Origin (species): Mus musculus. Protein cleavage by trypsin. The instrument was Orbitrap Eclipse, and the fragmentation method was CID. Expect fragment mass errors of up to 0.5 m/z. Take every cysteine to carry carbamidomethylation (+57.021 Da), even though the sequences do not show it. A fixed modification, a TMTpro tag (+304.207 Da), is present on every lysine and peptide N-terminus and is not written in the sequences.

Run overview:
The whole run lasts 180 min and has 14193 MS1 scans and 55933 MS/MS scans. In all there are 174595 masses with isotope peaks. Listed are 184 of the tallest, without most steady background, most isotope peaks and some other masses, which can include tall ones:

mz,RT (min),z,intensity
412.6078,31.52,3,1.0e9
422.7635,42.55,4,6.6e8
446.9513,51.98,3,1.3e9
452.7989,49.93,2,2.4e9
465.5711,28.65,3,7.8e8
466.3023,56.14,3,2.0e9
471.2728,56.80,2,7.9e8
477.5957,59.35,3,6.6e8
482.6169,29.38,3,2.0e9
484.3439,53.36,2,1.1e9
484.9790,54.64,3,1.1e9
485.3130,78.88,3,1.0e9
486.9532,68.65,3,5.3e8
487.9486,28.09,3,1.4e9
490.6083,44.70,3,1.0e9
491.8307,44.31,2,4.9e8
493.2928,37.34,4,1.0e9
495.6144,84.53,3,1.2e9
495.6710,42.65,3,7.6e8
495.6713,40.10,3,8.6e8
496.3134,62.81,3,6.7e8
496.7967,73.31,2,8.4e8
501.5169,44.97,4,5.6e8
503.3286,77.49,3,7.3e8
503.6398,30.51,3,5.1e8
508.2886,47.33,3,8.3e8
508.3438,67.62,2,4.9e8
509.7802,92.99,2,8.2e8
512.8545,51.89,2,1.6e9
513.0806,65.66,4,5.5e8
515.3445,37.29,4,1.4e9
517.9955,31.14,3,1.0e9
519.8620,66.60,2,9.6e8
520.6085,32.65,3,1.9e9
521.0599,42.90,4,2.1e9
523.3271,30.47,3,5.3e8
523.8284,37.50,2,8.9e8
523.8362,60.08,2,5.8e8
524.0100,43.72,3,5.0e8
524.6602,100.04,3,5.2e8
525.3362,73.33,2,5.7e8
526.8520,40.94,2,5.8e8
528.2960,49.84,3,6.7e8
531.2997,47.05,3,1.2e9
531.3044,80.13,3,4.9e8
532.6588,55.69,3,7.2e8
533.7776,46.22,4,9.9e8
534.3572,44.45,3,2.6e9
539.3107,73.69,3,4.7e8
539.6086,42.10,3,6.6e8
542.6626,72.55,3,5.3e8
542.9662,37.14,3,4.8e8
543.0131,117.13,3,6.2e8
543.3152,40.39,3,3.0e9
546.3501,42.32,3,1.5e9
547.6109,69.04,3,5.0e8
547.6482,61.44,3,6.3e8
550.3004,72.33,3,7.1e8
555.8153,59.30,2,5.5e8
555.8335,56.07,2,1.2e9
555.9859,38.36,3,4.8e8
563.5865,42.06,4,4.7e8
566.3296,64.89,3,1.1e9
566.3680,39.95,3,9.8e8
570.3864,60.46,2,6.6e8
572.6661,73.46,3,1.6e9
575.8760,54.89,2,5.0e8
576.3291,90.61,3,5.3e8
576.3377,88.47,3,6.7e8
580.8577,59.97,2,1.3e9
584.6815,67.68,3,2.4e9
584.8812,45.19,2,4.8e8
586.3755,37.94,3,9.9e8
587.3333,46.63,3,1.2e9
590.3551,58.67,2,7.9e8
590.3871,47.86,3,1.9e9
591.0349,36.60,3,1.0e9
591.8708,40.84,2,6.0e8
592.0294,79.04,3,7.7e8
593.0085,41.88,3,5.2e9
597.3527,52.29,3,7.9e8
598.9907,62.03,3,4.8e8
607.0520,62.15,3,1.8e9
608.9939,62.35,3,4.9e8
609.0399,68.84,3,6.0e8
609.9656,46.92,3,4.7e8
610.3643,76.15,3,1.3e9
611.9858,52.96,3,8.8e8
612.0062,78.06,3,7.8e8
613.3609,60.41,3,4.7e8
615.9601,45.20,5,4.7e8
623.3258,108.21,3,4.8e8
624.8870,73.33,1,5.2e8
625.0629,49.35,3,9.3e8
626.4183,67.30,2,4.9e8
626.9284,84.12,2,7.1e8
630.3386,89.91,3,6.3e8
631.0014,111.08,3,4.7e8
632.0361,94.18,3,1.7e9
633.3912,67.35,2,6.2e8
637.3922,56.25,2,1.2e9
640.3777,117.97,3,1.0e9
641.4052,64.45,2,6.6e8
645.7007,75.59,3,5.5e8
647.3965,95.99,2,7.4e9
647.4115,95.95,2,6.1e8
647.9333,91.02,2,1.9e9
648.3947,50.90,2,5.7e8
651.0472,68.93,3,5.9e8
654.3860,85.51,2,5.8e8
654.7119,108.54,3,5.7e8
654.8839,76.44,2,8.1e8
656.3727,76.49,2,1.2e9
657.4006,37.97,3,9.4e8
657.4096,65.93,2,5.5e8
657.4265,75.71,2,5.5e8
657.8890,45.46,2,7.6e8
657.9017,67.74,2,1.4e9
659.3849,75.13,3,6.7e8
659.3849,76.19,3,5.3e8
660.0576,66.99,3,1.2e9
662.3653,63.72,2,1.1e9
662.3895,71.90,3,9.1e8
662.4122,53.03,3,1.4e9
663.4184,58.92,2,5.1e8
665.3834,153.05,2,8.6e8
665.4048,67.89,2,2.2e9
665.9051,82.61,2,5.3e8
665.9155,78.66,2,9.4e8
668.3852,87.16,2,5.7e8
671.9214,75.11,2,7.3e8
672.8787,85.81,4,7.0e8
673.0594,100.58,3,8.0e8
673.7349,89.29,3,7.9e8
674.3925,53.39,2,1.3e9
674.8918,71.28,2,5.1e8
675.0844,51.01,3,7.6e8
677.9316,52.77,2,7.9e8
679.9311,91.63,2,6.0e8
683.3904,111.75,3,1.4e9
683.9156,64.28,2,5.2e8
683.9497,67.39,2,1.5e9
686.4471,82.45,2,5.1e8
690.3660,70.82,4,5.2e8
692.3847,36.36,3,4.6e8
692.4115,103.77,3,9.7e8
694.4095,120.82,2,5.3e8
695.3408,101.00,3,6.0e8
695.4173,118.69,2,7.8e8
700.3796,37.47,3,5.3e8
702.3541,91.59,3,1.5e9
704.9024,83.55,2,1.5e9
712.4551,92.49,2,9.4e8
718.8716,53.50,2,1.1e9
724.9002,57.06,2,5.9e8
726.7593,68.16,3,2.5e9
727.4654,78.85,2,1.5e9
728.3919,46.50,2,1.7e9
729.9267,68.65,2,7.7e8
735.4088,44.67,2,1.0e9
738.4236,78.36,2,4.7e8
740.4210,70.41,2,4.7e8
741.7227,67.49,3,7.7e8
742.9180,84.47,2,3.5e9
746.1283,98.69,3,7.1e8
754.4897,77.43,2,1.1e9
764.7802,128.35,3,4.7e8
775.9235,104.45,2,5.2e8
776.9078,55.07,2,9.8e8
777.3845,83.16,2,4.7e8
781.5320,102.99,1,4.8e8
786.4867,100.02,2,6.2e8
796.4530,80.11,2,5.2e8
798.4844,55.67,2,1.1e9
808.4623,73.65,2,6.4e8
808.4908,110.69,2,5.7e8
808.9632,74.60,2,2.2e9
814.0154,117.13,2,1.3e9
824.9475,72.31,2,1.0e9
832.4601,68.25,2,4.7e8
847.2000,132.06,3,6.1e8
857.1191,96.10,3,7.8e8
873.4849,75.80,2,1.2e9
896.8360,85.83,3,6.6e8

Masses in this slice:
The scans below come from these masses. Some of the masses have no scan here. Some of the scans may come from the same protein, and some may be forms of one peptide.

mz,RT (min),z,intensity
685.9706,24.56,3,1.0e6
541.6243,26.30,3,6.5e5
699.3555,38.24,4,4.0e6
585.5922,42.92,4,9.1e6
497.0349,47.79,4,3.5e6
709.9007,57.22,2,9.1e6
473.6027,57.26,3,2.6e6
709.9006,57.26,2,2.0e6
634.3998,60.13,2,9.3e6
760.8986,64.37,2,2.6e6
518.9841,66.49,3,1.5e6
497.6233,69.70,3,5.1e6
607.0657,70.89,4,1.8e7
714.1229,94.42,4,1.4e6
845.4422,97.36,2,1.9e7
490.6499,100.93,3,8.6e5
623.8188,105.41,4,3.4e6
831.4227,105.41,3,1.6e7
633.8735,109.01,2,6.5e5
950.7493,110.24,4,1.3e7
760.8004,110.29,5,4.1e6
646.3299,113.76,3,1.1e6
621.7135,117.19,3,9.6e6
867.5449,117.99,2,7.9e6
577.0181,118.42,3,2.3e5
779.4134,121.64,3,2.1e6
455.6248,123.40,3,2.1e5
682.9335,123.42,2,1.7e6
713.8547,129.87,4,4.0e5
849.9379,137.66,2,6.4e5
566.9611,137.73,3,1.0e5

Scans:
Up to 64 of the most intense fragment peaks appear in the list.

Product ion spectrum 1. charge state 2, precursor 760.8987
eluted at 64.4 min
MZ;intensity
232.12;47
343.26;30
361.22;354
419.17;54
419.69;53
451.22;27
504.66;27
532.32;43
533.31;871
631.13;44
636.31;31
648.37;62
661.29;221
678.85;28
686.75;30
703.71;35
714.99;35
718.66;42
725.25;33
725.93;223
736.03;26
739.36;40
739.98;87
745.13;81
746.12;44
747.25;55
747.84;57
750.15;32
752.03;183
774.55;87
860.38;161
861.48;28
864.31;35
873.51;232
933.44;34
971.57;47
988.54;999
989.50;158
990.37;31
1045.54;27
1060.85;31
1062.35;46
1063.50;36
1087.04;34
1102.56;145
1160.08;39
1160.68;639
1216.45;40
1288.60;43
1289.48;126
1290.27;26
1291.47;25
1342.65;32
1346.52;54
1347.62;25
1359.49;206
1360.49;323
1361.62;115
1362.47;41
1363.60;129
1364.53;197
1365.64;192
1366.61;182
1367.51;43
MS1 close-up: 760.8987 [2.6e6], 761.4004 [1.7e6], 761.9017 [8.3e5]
Call: NIELVDGDEGR (0.99)
Source protein: Hexokinase HKDC1 (Hkdc1, Q91W97)
Assignments:
| m/z | ion |
|---|---|
| 232.12 | y2 |
| 343.26 | y3-H2O |
| 361.22 | y3 |
| 419.17 | b1 |
| 532.32 | b2 |
| 533.31 | y5 |
| 648.37 | y6 |
| 661.29 | b3 |
| 747.25 | y7 |
| 752.03 | precursor-H2O++ |
| 774.55 | b4 |
| 860.38 | y8 |
| 861.48 | y8 iso1 |
| 873.51 | b5 |
| 988.54 | b6 |
| 1045.54 | b7 |
| 1102.56 | y10 |
| 1160.68 | b8 |
| 1289.48 | b9 |
| 1346.52 | b10 |
| 1347.62 | b10 iso1 |

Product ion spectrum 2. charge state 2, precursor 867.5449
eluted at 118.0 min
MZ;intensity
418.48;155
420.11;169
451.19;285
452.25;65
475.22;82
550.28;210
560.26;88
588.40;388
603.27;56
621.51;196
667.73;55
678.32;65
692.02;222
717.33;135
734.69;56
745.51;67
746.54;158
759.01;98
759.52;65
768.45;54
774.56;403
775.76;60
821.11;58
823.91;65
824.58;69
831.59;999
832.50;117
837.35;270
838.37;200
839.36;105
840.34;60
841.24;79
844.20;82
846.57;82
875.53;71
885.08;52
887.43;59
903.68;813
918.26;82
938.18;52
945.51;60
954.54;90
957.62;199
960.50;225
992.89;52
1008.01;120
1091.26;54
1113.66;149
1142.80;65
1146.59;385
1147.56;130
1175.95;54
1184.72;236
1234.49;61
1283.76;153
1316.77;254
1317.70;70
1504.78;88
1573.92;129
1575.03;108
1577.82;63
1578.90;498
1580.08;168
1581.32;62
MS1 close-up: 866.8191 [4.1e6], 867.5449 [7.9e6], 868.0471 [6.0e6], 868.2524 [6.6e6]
Call: LGIWEPLAVK (0.99)
Source protein: T-complex protein 1 subunit gamma (Cct3, P80318)
Assignments:
| m/z | ion |
|---|---|
| 418.48 | b1 |
| 451.19 | y1 |
| 452.25 | y1 iso1 |
| 475.22 | b2 |
| 550.28 | y2 |
| 560.26 | a3 |
| 588.40 | b3 |
| 603.27 | y3-H2O |
| 621.51 | y3 |
| 734.69 | y4 |
| 746.54 | a4 |
| 774.56 | b4 |
| 831.59 | y5 |
| 832.50 | y5 iso1 |
| 875.53 | a5 |
| 903.68 | b5 |
| 960.50 | y6 |
| 1113.66 | b7 |
| 1146.59 | y7 |
| 1147.56 | y7 iso1 |
| 1184.72 | b8 |
| 1283.76 | b9 |
| 1316.77 | y9 |
| 1317.70 | y9 iso1 |

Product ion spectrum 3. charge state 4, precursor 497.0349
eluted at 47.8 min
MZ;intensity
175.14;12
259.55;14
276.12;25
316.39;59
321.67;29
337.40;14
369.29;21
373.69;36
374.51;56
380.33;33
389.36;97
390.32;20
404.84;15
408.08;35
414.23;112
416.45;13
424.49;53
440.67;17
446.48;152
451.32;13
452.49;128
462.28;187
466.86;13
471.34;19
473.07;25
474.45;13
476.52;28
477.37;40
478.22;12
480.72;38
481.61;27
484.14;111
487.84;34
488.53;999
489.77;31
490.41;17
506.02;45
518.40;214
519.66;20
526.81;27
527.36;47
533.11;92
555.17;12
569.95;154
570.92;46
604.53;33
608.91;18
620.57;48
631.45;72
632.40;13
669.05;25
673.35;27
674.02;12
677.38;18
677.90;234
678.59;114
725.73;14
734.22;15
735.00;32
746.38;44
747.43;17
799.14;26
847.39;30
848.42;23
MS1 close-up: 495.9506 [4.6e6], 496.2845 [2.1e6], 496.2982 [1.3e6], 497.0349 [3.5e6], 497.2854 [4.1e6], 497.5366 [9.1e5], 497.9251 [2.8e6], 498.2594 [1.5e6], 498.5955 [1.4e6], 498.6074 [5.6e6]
Call: KGESQTDIEITR (0.99)
Source protein: T-complex protein 1 subunit gamma (Cct3, P80318)
Assignments:
| m/z | ion |
|---|---|
| 276.12 | y2 |
| 373.69 | y6++ |
| 389.36 | y3 |
| 390.32 | y3 iso1 |
| 424.49 | y7++ |
| 462.28 | b3++ |
| 488.53 | y8++ |
| 518.40 | y4 |
| 569.95 | b5++ |
| 620.57 | b6++ |
| 631.45 | y5 |
| 632.40 | y5 iso1 |
| 677.90 | b7++ |
| 746.38 | y6 |
| 747.43 | y6 iso1 |
| 799.14 | b9++ |

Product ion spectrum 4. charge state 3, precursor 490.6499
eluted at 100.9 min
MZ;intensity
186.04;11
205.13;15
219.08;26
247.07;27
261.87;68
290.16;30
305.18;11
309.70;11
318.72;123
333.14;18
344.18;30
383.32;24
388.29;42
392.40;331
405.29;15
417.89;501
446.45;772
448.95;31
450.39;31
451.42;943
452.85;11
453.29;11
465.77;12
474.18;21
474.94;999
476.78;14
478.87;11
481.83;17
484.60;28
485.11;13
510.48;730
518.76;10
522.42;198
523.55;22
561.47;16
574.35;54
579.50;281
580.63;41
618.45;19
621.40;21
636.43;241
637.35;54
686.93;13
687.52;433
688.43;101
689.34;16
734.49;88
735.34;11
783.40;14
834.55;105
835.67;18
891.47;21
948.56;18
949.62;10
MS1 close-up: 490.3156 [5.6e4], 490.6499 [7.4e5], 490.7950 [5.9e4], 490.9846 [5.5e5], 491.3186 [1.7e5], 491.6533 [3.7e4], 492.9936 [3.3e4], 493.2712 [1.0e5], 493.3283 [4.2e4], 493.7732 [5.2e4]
Call: VGLLFGGAK (0.99)
Source protein: Hexokinase HKDC1 (Hkdc1, Q91W97)
Assignments:
| m/z | ion |
|---|---|
| 261.87 | y2++ |
| 290.16 | y3++ |
| 318.72 | y4++ |
| 383.32 | y5-H2O++ |
| 392.40 | y5++ |
| 417.89 | b5++ |
| 446.45 | b6++ |
| 448.95 | y6++ |
| 451.42 | y1 |
| 474.94 | b7++ |
| 510.48 | b8++ |
| 522.42 | y2 |
| 523.55 | y2 iso1 |
| 574.35 | b3 |
| 579.50 | y3 |
| 580.63 | y3 iso1 |
| 636.43 | y4 |
| 637.35 | y4 iso1 |
| 687.52 | b4 |
| 688.43 | b4 iso1 |
| 834.55 | b5 |
| 835.67 | b5 iso1 |
| 891.47 | b6 |

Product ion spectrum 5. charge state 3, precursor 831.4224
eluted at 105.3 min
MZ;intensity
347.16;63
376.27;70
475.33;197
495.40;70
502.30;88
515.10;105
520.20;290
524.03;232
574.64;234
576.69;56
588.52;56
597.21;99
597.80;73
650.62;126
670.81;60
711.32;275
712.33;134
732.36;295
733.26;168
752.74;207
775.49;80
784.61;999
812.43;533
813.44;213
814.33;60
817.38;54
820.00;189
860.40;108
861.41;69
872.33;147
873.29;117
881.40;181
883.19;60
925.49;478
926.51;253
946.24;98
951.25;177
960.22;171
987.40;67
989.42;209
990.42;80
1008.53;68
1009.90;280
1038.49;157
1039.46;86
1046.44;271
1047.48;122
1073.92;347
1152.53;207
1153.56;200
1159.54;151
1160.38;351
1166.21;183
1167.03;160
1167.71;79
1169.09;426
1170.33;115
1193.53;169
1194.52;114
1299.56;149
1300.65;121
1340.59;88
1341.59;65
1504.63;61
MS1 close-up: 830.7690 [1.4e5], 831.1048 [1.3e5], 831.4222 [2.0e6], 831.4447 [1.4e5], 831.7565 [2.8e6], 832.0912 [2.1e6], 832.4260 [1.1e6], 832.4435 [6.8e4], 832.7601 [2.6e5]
Call: AGSPDQEGFFNLLTHVQGDR (0.99)
Source protein: Purkinje cell protein 2 (Pcp2, P12660)
Assignments:
| m/z | ion |
|---|---|
| 347.16 | y3 |
| 376.27 | b1 |
| 475.33 | y4 |
| 495.40 | b7++ |
| 502.30 | b3-H2O |
| 520.20 | b3 |
| 576.69 | y10++ |
| 597.21 | b9++ |
| 650.62 | y11++ |
| 670.81 | b10++ |
| 711.32 | y6 |
| 712.33 | y6 iso1 |
| 732.36 | b5 |
| 733.26 | b5 iso1 |
| 752.74 | y13++ |
| 775.49 | b12-H2O++ |
| 784.61 | b12++ |
| 812.43 | y7 |
| 813.44 | y7 iso1 |
| 817.38 | y14++ |
| 860.40 | b6 |
| 861.41 | b6 iso1 |
| 881.40 | y15++ |
| 925.49 | y8 |
| 926.51 | y8 iso1 |
| 960.22 | b15++ |
| 987.40 | y17++ |
| 989.42 | b7 |
| 990.42 | b7 iso1 |
| 1009.90 | b16++ |
| 1038.49 | y9 |
| 1039.46 | y9 iso1 |
| 1046.44 | b8 |
| 1047.48 | b8 iso1 |
| 1073.92 | b17++ |
| 1152.53 | y10 |
| 1159.54 | b19++ |
| 1193.53 | b9 |
| 1194.52 | b9 iso1 |
| 1299.56 | y11 |
| 1300.65 | y11 iso1 |
| 1340.59 | b10 |
| 1341.59 | b10 iso1 |

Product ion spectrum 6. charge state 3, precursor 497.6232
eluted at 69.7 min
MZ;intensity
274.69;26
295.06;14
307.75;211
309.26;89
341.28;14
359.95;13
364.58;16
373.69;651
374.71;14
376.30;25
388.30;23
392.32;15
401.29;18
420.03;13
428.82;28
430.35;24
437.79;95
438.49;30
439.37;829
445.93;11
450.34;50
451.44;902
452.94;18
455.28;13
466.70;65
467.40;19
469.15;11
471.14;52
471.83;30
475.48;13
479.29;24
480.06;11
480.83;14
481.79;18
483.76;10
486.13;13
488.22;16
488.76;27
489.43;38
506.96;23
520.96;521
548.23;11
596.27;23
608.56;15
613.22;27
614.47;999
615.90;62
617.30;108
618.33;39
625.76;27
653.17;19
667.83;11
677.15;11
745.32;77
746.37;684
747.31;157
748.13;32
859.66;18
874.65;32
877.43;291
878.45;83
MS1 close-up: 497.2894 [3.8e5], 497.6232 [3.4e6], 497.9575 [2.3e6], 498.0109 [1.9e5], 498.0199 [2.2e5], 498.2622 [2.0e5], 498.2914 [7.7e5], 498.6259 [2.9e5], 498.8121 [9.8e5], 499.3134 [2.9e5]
Call: ALQEQLSEIR (0.35); else another sequence or form (0.65)
Source protein: CDK5 regulatory subunit-associated protein 2 (Cdk5rap2, Q8K389), if the peptide is right
Assignments:
| m/z | ion |
|---|---|
| 309.26 | y5++ |
| 373.69 | y6++ |
| 376.30 | b1 |
| 437.79 | y7++ or b5++ |
| 489.43 | b2 |
| 617.30 | y5 or b3 |
| 745.32 | y6 |
| 746.37 | b4 |
| 747.31 | b4 iso1 |

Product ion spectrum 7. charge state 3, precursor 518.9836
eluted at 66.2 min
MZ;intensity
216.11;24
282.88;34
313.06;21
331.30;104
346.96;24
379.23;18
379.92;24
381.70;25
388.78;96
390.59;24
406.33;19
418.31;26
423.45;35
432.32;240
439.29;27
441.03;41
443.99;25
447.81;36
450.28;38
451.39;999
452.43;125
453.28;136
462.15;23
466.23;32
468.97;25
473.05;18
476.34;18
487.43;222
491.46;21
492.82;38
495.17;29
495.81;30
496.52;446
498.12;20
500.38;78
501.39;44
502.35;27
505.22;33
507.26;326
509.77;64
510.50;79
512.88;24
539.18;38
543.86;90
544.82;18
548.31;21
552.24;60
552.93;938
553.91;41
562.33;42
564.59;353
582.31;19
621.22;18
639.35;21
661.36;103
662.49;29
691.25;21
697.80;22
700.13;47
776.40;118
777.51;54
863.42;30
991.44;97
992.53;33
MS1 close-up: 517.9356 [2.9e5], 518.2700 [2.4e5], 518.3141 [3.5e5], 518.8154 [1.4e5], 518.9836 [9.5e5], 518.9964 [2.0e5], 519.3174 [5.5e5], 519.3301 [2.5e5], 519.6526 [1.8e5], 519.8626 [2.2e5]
Call: SLGVDSQIK (0.99)
Source protein: Phospholipase A-2-activating protein (Plaa, P27612)
Assignments:
| m/z | ion |
|---|---|
| 331.30 | b4++ |
| 388.78 | b5++ |
| 432.32 | b6++ |
| 447.81 | y5++ |
| 451.39 | y1 |
| 452.43 | y1 iso1 |
| 487.43 | b7-H2O++ or b2-H2O |
| 496.52 | b7++ |
| 505.22 | b2 |
| 543.86 | b8-H2O++ |
| 552.93 | b8++ |
| 562.33 | b3 |
| 564.59 | y2 |
| 661.36 | b4 |
| 662.49 | b4 iso1 |
| 776.40 | b5 |
| 777.51 | b5 iso1 |
| 863.42 | b6 |
| 991.44 | b7 |
| 992.53 | b7 iso1 |

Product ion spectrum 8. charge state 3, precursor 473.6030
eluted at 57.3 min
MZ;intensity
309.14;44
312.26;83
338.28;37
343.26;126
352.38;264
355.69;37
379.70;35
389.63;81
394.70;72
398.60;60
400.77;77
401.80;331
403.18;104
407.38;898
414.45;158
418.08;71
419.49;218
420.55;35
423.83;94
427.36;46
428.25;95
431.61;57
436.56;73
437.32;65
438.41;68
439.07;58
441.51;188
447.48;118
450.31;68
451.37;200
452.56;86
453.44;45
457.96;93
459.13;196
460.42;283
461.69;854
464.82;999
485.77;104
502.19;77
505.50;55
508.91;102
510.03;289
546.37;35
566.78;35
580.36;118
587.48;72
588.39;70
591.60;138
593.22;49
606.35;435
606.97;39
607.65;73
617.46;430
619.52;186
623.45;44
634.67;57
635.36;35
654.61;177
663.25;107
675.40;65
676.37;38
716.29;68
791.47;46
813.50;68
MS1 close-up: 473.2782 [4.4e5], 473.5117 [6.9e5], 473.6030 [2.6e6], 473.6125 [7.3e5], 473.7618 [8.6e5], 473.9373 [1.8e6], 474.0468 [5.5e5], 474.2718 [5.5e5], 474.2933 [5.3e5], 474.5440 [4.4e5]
Call: ISTPVDVNNR (0.99)
Source protein: T-complex protein 1 subunit gamma (Cct3, P80318)
Assignments:
| m/z | ion |
|---|---|
| 309.14 | y5++ |
| 401.80 | b5++ |
| 403.18 | y3 |
| 407.38 | y7++ |
| 457.96 | y8++ |
| 459.13 | b6++ |
| 502.19 | y4 |
| 508.91 | b7++ |
| 606.35 | b3 |
| 617.46 | y5 |
| 716.29 | y6 |
| 813.50 | y7 |

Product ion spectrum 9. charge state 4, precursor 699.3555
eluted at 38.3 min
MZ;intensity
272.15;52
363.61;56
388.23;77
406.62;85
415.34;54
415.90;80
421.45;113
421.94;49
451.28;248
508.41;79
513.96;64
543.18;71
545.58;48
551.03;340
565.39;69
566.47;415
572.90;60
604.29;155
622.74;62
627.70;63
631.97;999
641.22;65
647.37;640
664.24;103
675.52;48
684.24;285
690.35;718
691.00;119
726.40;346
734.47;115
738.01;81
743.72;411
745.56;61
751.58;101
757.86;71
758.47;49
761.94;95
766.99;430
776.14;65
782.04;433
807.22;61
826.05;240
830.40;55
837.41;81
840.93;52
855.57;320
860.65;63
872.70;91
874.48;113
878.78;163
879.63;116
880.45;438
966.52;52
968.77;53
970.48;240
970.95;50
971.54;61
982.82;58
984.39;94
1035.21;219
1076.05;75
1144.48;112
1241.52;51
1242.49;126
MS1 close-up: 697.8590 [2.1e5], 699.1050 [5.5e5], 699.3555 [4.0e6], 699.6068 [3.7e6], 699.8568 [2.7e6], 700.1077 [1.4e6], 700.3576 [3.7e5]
Call: THTGEKPYQCEECDK (0.99)
Source protein: Zinc finger protein 22 (Znf22, Q9ERU3)
Assignments:
| m/z | ion |
|---|---|
| 272.15 | b2++ |
| 415.90 | b5++ |
| 451.28 | y1 |
| 543.18 | b2 |
| 551.03 | b9+++ |
| 566.47 | y2 |
| 572.90 | y6++ |
| 631.97 | b6++ |
| 647.37 | b11+++ |
| 690.35 | b12+++ |
| 726.40 | y3 |
| 743.72 | b13+++ |
| 751.58 | y13+++ |
| 757.86 | y9-H2O++ |
| 761.94 | b8++ |
| 766.99 | y9++ |
| 782.04 | b14+++ |
| 826.05 | b9++ |
| 830.40 | b5 |
| 837.41 | y4-H2O |
| 855.57 | y4 |
| 966.52 | y5-H2O |
| 970.48 | b11++ |
| 984.39 | y5 |
| 1035.21 | b12++ |
| 1076.05 | y12++ |
| 1144.48 | y6 |

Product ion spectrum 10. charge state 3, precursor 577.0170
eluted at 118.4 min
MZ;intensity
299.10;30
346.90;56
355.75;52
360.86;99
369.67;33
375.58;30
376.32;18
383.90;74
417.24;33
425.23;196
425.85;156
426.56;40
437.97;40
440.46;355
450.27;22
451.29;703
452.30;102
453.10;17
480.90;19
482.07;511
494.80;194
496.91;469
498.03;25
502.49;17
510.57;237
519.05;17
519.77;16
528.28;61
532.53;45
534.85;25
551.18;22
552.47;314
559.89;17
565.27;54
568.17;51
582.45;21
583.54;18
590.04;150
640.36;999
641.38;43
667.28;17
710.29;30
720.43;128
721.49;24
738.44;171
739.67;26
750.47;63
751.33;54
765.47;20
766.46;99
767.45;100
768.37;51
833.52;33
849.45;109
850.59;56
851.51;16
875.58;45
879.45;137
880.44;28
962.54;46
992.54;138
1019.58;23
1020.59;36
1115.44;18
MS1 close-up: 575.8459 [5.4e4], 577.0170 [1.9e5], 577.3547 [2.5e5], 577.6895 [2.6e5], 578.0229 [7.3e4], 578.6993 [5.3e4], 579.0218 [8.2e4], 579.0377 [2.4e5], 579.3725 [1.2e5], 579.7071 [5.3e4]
Call: GIFQVLGQMK (0.99)
Source protein: T-complex protein 11 (Tcp11, Q01755)
Assignments:
| m/z | ion |
|---|---|
| 355.75 | y3++ |
| 425.23 | b5++ |
| 440.46 | y5++ |
| 451.29 | y1 |
| 452.30 | y1 iso1 |
| 482.07 | b6++ |
| 510.57 | b7++ |
| 582.45 | y2 |
| 640.36 | b9++ |
| 710.29 | y3 |
| 750.47 | b4 |
| 767.45 | y4 |
| 768.37 | y4 iso1 |
| 849.45 | b5 |
| 850.59 | b5 iso1 |
| 1019.58 | b7 |

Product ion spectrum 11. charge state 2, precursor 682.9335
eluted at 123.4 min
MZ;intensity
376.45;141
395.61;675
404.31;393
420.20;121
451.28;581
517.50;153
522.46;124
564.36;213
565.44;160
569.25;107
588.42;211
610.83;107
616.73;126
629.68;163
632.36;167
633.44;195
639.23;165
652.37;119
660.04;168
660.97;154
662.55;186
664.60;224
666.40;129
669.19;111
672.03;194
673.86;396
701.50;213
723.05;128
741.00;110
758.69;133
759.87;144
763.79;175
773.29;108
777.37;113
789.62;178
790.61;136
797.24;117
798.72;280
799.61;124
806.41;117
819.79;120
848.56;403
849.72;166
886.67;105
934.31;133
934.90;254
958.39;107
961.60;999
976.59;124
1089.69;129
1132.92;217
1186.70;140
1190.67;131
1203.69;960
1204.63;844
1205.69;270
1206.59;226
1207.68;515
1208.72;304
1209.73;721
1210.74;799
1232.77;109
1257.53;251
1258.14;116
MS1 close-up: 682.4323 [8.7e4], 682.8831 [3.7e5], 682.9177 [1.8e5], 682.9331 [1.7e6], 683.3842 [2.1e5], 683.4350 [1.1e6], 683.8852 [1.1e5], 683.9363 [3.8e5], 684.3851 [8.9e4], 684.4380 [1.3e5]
Call: VLALFQLTR (0.99)
Source protein: Hexokinase HKDC1 (Hkdc1, Q91W97)
Assignments:
| m/z | ion |
|---|---|
| 404.31 | b1 |
| 517.50 | b2 or y4 |
| 588.42 | b3 |
| 673.86 | precursor-H2O++ |
| 701.50 | b4 |
| 777.37 | y6 |
| 848.56 | y7 |
| 849.72 | y7 iso1 |
| 961.60 | y8 |
| 976.59 | b6 |
| 1089.69 | b7 |
| 1190.67 | b8 |

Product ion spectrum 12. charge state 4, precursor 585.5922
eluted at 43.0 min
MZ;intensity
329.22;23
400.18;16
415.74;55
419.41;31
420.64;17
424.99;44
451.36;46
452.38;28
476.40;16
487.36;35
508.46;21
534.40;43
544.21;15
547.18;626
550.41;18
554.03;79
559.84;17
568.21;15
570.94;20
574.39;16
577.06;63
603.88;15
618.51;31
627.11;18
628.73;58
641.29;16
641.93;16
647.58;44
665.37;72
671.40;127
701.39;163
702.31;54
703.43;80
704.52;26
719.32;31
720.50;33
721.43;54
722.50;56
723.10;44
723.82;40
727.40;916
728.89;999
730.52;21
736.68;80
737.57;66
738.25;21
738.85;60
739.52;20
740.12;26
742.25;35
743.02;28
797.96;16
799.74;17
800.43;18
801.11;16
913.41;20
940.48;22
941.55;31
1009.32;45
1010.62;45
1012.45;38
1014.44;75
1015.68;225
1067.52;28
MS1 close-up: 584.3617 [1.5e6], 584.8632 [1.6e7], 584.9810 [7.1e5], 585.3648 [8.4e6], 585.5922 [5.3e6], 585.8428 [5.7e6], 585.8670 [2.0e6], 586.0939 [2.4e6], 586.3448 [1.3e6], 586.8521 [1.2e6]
Call: RPPGQKPGPDLTSAPGR (0.95)
Source protein: Rabphilin-3A (Rph3a, P47708)
Assignments:
| m/z | ion |
|---|---|
| 329.22 | y3 |
| 487.36 | y5 |
| 534.40 | y11++ |
| 547.18 | b10+++ |
| 671.40 | b14+++ |
| 701.39 | y7 |
| 702.31 | y7 iso1 |
| 703.43 | b15+++ |
| 913.41 | y9 |
| 1067.52 | y11 |

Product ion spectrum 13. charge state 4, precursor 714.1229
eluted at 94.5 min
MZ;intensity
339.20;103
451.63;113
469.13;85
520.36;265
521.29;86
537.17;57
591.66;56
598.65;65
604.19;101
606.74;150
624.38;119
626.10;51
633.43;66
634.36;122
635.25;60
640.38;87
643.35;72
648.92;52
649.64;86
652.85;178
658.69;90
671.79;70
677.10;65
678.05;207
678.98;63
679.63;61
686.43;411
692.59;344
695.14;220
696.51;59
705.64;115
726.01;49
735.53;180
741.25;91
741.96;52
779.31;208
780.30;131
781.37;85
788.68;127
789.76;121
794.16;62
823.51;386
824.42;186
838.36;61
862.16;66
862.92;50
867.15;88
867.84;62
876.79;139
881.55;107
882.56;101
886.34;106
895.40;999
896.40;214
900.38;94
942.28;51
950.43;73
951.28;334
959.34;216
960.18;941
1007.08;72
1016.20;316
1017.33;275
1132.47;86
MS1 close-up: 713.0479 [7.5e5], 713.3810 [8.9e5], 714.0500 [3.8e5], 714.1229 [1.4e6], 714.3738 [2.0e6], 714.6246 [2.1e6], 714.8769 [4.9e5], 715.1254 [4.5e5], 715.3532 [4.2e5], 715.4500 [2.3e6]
Call: TMSAQIEGGVHGLHSYTFLPFTR (0.99)
Source protein: IMP dehydrogenase (Impdh1, F6XXH9)
Assignments:
| m/z | ion |
|---|---|
| 520.36 | y4 |
| 521.29 | y4 iso1 |
| 604.19 | b15+++ |
| 624.38 | b3 |
| 633.43 | y5 |
| 658.69 | b16+++ |
| 678.05 | y18+++ |
| 741.25 | b18+++ |
| 788.68 | y13++ |
| 823.51 | b5 |
| 824.42 | b5 iso1 |
| 862.16 | b14++ |
| 881.55 | y7 |
| 895.40 | y16++ |
| 1007.08 | y18-H2O++ |
| 1016.20 | y18++ |

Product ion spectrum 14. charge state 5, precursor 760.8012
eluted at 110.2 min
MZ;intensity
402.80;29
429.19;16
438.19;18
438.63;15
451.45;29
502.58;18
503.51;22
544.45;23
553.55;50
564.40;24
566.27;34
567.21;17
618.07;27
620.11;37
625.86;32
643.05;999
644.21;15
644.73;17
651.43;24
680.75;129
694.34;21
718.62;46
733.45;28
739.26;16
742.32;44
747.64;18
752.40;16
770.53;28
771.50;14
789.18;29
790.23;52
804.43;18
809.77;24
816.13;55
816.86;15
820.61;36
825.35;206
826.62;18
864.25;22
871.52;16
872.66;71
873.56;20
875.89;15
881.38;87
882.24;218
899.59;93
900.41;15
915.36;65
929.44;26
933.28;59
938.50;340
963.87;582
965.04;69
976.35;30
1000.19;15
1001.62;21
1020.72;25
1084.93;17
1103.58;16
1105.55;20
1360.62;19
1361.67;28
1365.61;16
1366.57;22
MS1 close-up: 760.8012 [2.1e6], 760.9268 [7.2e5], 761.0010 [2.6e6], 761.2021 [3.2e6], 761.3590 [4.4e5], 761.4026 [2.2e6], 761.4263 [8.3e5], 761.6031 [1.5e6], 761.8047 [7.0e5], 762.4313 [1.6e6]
Call: SPEEGAETPVYLALLPPDAEGPHGQFVQDK (0.90)
Source protein: Carbonyl reductase [NADPH] 1 (Cbr1, P48758)
Assignments:
| m/z | ion |
|---|---|
| 451.45 | y1 |
| 566.27 | y2 |
| 567.21 | y2 iso1 |
| 643.05 | y15+++ |
| 680.75 | y16+++ or y9++ |
| 694.34 | y3 |
| 825.35 | b13++ |
| 881.38 | b14++ |
| 899.59 | y22+++ |
| 938.50 | b15++ |
| 963.87 | y15++ |

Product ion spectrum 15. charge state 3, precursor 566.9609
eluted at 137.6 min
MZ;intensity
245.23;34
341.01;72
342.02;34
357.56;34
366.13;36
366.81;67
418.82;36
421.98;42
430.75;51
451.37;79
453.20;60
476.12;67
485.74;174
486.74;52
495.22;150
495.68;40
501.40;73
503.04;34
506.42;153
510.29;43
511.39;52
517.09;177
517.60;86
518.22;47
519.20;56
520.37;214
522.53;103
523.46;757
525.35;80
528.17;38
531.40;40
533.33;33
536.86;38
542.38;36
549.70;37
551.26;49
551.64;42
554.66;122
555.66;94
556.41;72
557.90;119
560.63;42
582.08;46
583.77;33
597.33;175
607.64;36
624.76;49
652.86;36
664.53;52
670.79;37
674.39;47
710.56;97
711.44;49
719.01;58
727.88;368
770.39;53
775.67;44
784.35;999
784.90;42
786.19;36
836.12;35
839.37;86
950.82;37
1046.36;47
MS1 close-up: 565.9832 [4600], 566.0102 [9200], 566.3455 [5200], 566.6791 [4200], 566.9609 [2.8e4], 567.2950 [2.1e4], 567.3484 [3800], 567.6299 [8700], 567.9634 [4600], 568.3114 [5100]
Against scan 5, this peptide measures about 793.38 Da lighter. Shared peaks include scan 5's b3, b7++, b9++ and b12++. Shifted by that mass: that scan's y9 to 245.23 (y2 here), y11 to 506.42 (y4 here).
Call: AGSPDQEGFFNLL (0.90)
Source protein: Purkinje cell protein 2 (Pcp2, P12660)
Assignments:
| m/z | ion |
|---|---|
| 245.23 | y2 |
| 495.22 | b7++ |
| 506.42 | y4 |
| 520.37 | b3 |
| 523.46 | b8++ or b12+++ |
| 597.33 | b9++ |
| 710.56 | y6 |
| 711.44 | y6 iso1 |
| 727.88 | b11++ |
| 784.35 | b12++ |
| 839.37 | y7 |

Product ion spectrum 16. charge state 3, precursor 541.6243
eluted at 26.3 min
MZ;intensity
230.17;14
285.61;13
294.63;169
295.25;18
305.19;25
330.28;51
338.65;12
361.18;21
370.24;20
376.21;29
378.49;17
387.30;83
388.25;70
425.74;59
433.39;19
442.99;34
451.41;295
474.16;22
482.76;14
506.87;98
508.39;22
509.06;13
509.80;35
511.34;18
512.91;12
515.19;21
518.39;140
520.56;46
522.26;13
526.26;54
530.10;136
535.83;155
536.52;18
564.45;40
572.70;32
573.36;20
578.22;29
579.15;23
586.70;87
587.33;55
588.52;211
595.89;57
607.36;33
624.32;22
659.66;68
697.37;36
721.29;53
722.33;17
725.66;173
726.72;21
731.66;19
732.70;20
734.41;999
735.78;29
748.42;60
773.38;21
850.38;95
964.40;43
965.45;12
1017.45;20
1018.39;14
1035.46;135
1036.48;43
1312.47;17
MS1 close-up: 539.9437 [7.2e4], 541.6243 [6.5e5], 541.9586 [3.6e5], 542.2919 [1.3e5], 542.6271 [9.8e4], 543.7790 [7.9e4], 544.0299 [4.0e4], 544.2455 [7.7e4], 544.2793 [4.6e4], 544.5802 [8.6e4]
Call: ACANENAHK (0.99)
Source protein: RNA-binding protein FXR1 (Fxr1, Q61584)
Assignments:
| m/z | ion |
|---|---|
| 294.63 | y2++ |
| 330.28 | y3++ |
| 361.18 | b4++ |
| 376.21 | b1 |
| 387.30 | y4++ |
| 425.74 | b5++ |
| 451.41 | y1 |
| 508.39 | a2 |
| 518.39 | b7++ |
| 586.70 | b8++ |
| 588.52 | y2 |
| 607.36 | b3 |
| 624.32 | y8++ |
| 721.29 | b4 |
| 722.33 | b4 iso1 |
| 773.38 | y4 |
| 850.38 | b5 |
| 964.40 | b6 |
| 965.45 | b6 iso1 |
| 1035.46 | b7 |
| 1036.48 | b7 iso1 |

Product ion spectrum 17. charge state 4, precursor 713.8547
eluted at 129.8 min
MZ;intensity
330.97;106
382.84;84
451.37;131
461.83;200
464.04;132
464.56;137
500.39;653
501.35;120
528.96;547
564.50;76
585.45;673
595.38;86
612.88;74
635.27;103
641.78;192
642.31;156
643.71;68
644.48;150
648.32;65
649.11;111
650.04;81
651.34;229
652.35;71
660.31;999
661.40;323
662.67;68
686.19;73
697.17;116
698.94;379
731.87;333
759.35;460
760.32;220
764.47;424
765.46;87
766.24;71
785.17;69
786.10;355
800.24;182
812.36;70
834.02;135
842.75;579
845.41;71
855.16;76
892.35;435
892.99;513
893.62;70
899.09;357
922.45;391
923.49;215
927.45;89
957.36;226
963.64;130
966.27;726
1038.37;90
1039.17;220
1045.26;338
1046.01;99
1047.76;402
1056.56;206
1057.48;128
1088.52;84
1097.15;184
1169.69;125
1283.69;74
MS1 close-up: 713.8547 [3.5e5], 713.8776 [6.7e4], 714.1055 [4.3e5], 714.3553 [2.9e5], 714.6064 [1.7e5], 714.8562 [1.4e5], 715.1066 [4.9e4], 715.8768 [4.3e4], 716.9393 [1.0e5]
Call: SQMIYEIIDNSQGFYVCPVER (0.99)
Source protein: Phosphoserine aminotransferase (Psat1, Q99K85)
Assignments:
| m/z | ion |
|---|---|
| 382.84 | b4++ |
| 461.83 | y7++ |
| 500.39 | y4 |
| 501.35 | y4 iso1 |
| 528.96 | b6++ |
| 585.45 | b7++ |
| 642.31 | y5-H2O |
| 651.34 | b3 |
| 652.35 | b3 iso1 |
| 660.31 | y5 |
| 661.40 | y5 iso1 |
| 759.35 | y6 |
| 760.32 | y6 iso1 |
| 764.47 | b4 |
| 765.46 | b4 iso1 |
| 786.10 | y13++ |
| 800.24 | b11++ |
| 842.75 | y14++ |
| 855.16 | b12-H2O++ |
| 892.35 | b13++ |
| 899.09 | y15++ |
| 922.45 | y7 |
| 923.49 | y7 iso1 |
| 927.45 | b5 |
| 963.64 | y16++ |
| 966.27 | b14++ |
| 1045.26 | y17++ |
| 1047.76 | b15++ |
| 1056.56 | b6 |
| 1057.48 | b6 iso1 |
| 1097.15 | b16++ |
| 1169.69 | b7 |

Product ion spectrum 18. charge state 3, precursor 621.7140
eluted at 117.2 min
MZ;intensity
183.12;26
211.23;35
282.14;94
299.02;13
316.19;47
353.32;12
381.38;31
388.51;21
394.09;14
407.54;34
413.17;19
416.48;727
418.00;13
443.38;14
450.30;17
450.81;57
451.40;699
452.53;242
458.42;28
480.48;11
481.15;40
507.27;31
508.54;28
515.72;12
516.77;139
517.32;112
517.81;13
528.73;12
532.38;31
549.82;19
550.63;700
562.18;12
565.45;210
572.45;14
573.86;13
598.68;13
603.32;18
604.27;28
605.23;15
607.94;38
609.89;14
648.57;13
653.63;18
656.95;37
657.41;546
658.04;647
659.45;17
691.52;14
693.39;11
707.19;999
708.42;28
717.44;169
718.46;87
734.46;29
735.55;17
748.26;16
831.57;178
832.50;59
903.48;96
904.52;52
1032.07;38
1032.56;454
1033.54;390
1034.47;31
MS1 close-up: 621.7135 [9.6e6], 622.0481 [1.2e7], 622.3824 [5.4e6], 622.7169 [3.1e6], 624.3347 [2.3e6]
Relative to scan 2, this peptide measures about 129.04 Da heavier. Shared peaks include scan 2's y1, y4 and y5. Shifted by that mass: scan 2's b2 to 604.27 (b3 here), b3 to 717.44 (b4 here), b4 to 903.48 (b5 here), b5 to 1032.56 (b6 here).
Call: ELGIWEPLAVK (0.99)
Source protein: T-complex protein 1 subunit gamma (Cct3, P80318)
Assignments:
| m/z | ion |
|---|---|
| 416.48 | y5++ |
| 451.40 | y1 |
| 516.77 | b6++ |
| 532.38 | y2-H2O |
| 565.45 | b7++ |
| 604.27 | b3 |
| 605.23 | b3 iso1 |
| 657.41 | b9++ |
| 707.19 | b10++ |
| 717.44 | b4 |
| 718.46 | b4 iso1 |
| 734.46 | y4 |
| 735.55 | y4 iso1 |
| 831.57 | y5 |
| 832.50 | y5 iso1 |
| 903.48 | b5 |
| 904.52 | b5 iso1 |
| 1032.56 | b6 |

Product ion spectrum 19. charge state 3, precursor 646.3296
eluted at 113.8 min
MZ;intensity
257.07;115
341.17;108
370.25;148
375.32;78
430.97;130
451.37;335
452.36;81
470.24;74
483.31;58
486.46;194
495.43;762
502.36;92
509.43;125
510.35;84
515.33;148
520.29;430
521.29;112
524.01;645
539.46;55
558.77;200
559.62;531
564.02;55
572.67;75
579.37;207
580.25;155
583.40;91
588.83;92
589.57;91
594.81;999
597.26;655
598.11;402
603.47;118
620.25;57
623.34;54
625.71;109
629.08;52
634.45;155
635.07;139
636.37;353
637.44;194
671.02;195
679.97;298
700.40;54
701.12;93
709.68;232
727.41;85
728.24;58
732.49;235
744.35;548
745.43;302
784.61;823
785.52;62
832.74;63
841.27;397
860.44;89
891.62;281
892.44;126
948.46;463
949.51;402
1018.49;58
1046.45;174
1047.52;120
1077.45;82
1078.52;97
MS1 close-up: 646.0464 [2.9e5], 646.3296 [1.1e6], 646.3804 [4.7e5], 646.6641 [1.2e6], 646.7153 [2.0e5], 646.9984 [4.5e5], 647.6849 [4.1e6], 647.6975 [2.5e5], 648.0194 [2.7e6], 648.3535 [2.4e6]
Against scan 15, the neutral mass is about 238.11 Da heavier. Shared peaks include that scan's b3, b7++ and b12++. Moved by the same mass: that scan's y2 to 483.31 (y4 here), y4 to 744.35 (y6 here), y6 to 948.46 (y8 here), y7 to 1077.45 (y9 here).
Call: AGSPDQEGFFNLLTH (0.99)
Source protein: Purkinje cell protein 2 (Pcp2, P12660)
Assignments:
| m/z | ion |
|---|---|
| 257.07 | y2 |
| 370.25 | y3 |
| 483.31 | y4 |
| 486.46 | b7-H2O++ |
| 495.43 | b7++ |
| 502.36 | b3-H2O |
| 520.29 | b3 |
| 521.29 | b3 iso1 |
| 524.01 | b8++ |
| 539.46 | y9++ |
| 597.26 | y5 |
| 603.47 | y10++ |
| 671.02 | b10++ |
| 700.40 | y12-H2O++ |
| 709.68 | y12++ |
| 732.49 | b5 |
| 744.35 | y6 |
| 745.43 | y6 iso1 |
| 784.61 | b12++ |
| 841.27 | b13++ |
| 860.44 | b6 |
| 891.62 | b14++ |
| 948.46 | y8 |
| 1046.45 | b8 |
| 1047.52 | b8 iso1 |
| 1077.45 | y9 |

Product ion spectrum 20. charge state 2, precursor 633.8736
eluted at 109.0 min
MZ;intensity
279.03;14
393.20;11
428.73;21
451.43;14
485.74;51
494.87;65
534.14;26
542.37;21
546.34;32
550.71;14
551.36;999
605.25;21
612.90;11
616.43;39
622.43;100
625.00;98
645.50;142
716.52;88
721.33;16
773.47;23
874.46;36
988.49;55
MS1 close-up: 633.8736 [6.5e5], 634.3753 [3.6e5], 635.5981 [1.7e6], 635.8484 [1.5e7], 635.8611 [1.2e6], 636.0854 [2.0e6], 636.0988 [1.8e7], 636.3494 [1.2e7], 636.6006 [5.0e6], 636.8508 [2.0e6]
Call: QIVAGTNLF (0.99)
Source protein: Cystatin-B (Cstb, Q62426)
Assignments:
| m/z | ion |
|---|---|
| 393.20 | y3 |
| 534.14 | y5-NH3 |
| 546.34 | b2 |
| 551.36 | y5 |
| 605.25 | y6-NH3 |
| 622.43 | y6 |
| 625.00 | precursor-H2O++ |
| 645.50 | b3 |
| 716.52 | b4 |
| 773.47 | b5 |
| 874.46 | b6 |
| 988.49 | b7 |

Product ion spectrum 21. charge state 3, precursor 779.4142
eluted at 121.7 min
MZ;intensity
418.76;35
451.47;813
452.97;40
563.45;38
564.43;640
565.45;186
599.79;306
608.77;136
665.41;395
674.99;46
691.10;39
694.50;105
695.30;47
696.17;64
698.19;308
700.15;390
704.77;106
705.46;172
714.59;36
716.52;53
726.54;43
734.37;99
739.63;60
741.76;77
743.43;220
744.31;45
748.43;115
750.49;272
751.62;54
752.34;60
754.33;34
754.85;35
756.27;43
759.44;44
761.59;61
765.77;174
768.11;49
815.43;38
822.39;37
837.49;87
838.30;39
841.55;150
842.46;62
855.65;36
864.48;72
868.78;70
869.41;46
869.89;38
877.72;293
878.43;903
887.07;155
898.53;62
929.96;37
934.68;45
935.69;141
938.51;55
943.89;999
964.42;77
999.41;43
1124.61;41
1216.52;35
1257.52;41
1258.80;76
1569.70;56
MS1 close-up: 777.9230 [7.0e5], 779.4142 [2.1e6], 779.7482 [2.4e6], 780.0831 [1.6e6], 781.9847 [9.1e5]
Call: FLEFGPENCTSWIK (0.99)
Source protein: Crooked neck-like protein 1 (Crnkl1, P63154)
Assignments:
| m/z | ion |
|---|---|
| 451.47 | y1 |
| 564.43 | y2 |
| 694.50 | b3 |
| 695.30 | b3 iso1 |
| 700.15 | b9++ |
| 748.43 | y10++ |
| 750.49 | y3 or b10++ |
| 837.49 | y4 |
| 838.30 | y4 iso1 |
| 841.55 | b4 |
| 842.46 | b4 iso1 |
| 877.72 | y12-H2O++ |
| 898.53 | b5 |
| 938.51 | y5 |
| 943.89 | b13++ |
| 1124.61 | b7 |

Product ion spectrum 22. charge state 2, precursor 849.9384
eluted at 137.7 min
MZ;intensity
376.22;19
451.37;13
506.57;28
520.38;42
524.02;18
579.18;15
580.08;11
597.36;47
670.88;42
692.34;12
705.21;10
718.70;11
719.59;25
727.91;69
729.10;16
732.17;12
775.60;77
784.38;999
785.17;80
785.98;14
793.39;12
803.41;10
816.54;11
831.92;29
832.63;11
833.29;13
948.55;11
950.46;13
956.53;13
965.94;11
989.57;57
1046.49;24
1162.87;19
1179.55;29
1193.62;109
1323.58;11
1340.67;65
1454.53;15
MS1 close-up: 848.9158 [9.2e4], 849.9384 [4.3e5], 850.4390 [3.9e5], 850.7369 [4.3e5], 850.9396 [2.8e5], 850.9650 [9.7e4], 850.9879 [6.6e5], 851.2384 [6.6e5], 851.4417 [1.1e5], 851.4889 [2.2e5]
Against scan 19, this peptide measures about 238.10 Da lighter. Recurring here: that scan's b3 and b8. Moved by the same mass: scan 19's y6 to 506.57 (y4 here).
Call: AGSPDQEGFFNLL (0.99)
Source protein: Purkinje cell protein 2 (Pcp2, P12660)
Assignments:
| m/z | ion |
|---|---|
| 506.57 | y4 |
| 520.38 | b3 |
| 989.57 | b7 |
| 1046.49 | b8 |
| 1179.55 | y10 |
| 1193.62 | b9 |
| 1340.67 | b10 |

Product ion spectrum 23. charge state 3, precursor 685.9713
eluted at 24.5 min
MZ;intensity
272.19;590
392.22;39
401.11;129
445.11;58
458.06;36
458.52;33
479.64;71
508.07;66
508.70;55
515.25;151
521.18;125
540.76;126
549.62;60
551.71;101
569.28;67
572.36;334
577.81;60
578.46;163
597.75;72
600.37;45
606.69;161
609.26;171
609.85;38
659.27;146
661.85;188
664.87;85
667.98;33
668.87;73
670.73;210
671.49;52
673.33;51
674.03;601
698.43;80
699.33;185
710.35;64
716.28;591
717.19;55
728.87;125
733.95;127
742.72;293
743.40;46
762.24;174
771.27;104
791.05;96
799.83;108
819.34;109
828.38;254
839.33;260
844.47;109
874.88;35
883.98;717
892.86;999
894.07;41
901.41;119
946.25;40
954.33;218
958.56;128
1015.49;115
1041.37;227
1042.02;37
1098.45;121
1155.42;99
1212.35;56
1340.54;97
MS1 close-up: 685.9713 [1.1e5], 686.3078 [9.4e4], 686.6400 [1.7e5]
Call: SGCTEDSGGGQGSGGGEPR (0.99)
Source protein: IMP dehydrogenase (Impdh1, F6XXH9)
Assignments:
| m/z | ion |
|---|---|
| 272.19 | y2 |
| 392.22 | b1 |
| 401.11 | y3 |
| 458.06 | y4 |
| 479.64 | y11++ |
| 508.07 | y12++ |
| 515.25 | y5 |
| 521.18 | b7++ |
| 551.71 | y13++ |
| 569.28 | b9-H2O++ |
| 572.36 | y6 |
| 578.46 | b9++ |
| 597.75 | b10-H2O++ |
| 600.37 | y14-H2O++ |
| 606.69 | b10++ |
| 609.26 | b3 or y14++ |
| 659.27 | y7 |
| 661.85 | b11-H2O++ |
| 664.87 | y15-H2O++ |
| 670.73 | b11++ |
| 674.03 | y15++ |
| 699.33 | b12++ or y8-NH3 |
| 710.35 | b4 |
| 716.28 | y8 |
| 717.19 | y8 iso1 |
| 733.95 | b13-H2O++ |
| 742.72 | b13++ |
| 762.24 | b14-H2O++ |
| 771.27 | b14++ |
| 791.05 | b15-H2O++ |
| 799.83 | b15++ |
| 819.34 | b16-H2O++ |
| 828.38 | b16++ |
| 839.33 | b5 |
| 844.47 | y9 |
| 883.98 | b17-H2O++ |
| 892.86 | b17++ |
| 901.41 | y10 |
| 954.33 | b6 |
| 1015.49 | y12 |
| 1041.37 | b7 |
| 1098.45 | b8 |
| 1155.42 | b9 |
| 1212.35 | b10 |
| 1340.54 | b11 |

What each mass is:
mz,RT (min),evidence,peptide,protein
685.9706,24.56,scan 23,SGCTEDSGGGQGSGGGEPR,Impdh1
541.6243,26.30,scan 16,ACANENAHK,Fxr1
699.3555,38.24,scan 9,THTGEKPYQCEECDK,Znf22
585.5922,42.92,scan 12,RPPGQKPGPDLTSAPGR,Rph3a
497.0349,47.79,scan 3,KGESQTDIEITR,Cct3
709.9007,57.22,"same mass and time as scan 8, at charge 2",ISTPVDVNNR,Cct3
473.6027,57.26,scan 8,ISTPVDVNNR,Cct3
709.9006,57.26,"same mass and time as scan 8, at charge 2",ISTPVDVNNR,Cct3
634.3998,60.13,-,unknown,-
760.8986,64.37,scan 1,NIELVDGDEGR,Hkdc1
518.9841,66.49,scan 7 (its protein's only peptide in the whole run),SLGVDSQIK,Plaa (rests on one peptide)
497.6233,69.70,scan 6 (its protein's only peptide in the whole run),ALQEQLSEIR (only a guess),"Cdk5rap2, if the peptide is right (rests on one peptide)"
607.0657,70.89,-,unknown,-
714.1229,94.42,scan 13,TMSAQIEGGVHGLHSYTFLPFTR,Impdh1
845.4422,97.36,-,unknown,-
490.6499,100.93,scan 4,VGLLFGGAK,Hkdc1
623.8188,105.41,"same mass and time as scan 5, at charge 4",AGSPDQEGFFNLLTHVQGDR,Pcp2
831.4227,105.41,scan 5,AGSPDQEGFFNLLTHVQGDR,Pcp2
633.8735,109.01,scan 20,QIVAGTNLF,Cstb
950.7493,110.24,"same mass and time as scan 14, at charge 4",SPEEGAETPVYLALLPPDAEGPHGQFVQDK,Cbr1
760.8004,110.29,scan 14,SPEEGAETPVYLALLPPDAEGPHGQFVQDK,Cbr1
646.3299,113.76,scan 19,AGSPDQEGFFNLLTH,Pcp2
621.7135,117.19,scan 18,ELGIWEPLAVK,Cct3
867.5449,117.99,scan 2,LGIWEPLAVK,Cct3
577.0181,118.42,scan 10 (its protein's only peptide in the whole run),GIFQVLGQMK,Tcp11 (rests on one peptide)
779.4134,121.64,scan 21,FLEFGPENCTSWIK,Crnkl1
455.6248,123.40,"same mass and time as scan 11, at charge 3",VLALFQLTR,Hkdc1
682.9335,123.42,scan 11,VLALFQLTR,Hkdc1
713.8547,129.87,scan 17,SQMIYEIIDNSQGFYVCPVER,Psat1
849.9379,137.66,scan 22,AGSPDQEGFFNLL,Pcp2
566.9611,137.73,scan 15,AGSPDQEGFFNLL,Pcp2

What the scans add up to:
- Scans 1, 4 and 11: 3 peptides of Hexokinase HKDC1 (Hkdc1, Q91W97). These scans cover residues 316-324, 473-481 and 689-699 of its 915 residues.
- Scans 2, 3, 8 and 18: 4 peptides of T-complex protein 1 subunit gamma (Cct3, P80318). These scans cover residues 140-149, 249-260 and 492-502 of its 545 residues.
- Scans 5, 15, 19 and 22: 3 peptides of Purkinje cell protein 2 (Pcp2, P12660). These scans cover residues 2-21 of its 120 residues.
- Scans 13 and 23: 2 peptides of IMP dehydrogenase (Impdh1, F6XXH9). These scans cover residues 135-176 of its 187 residues.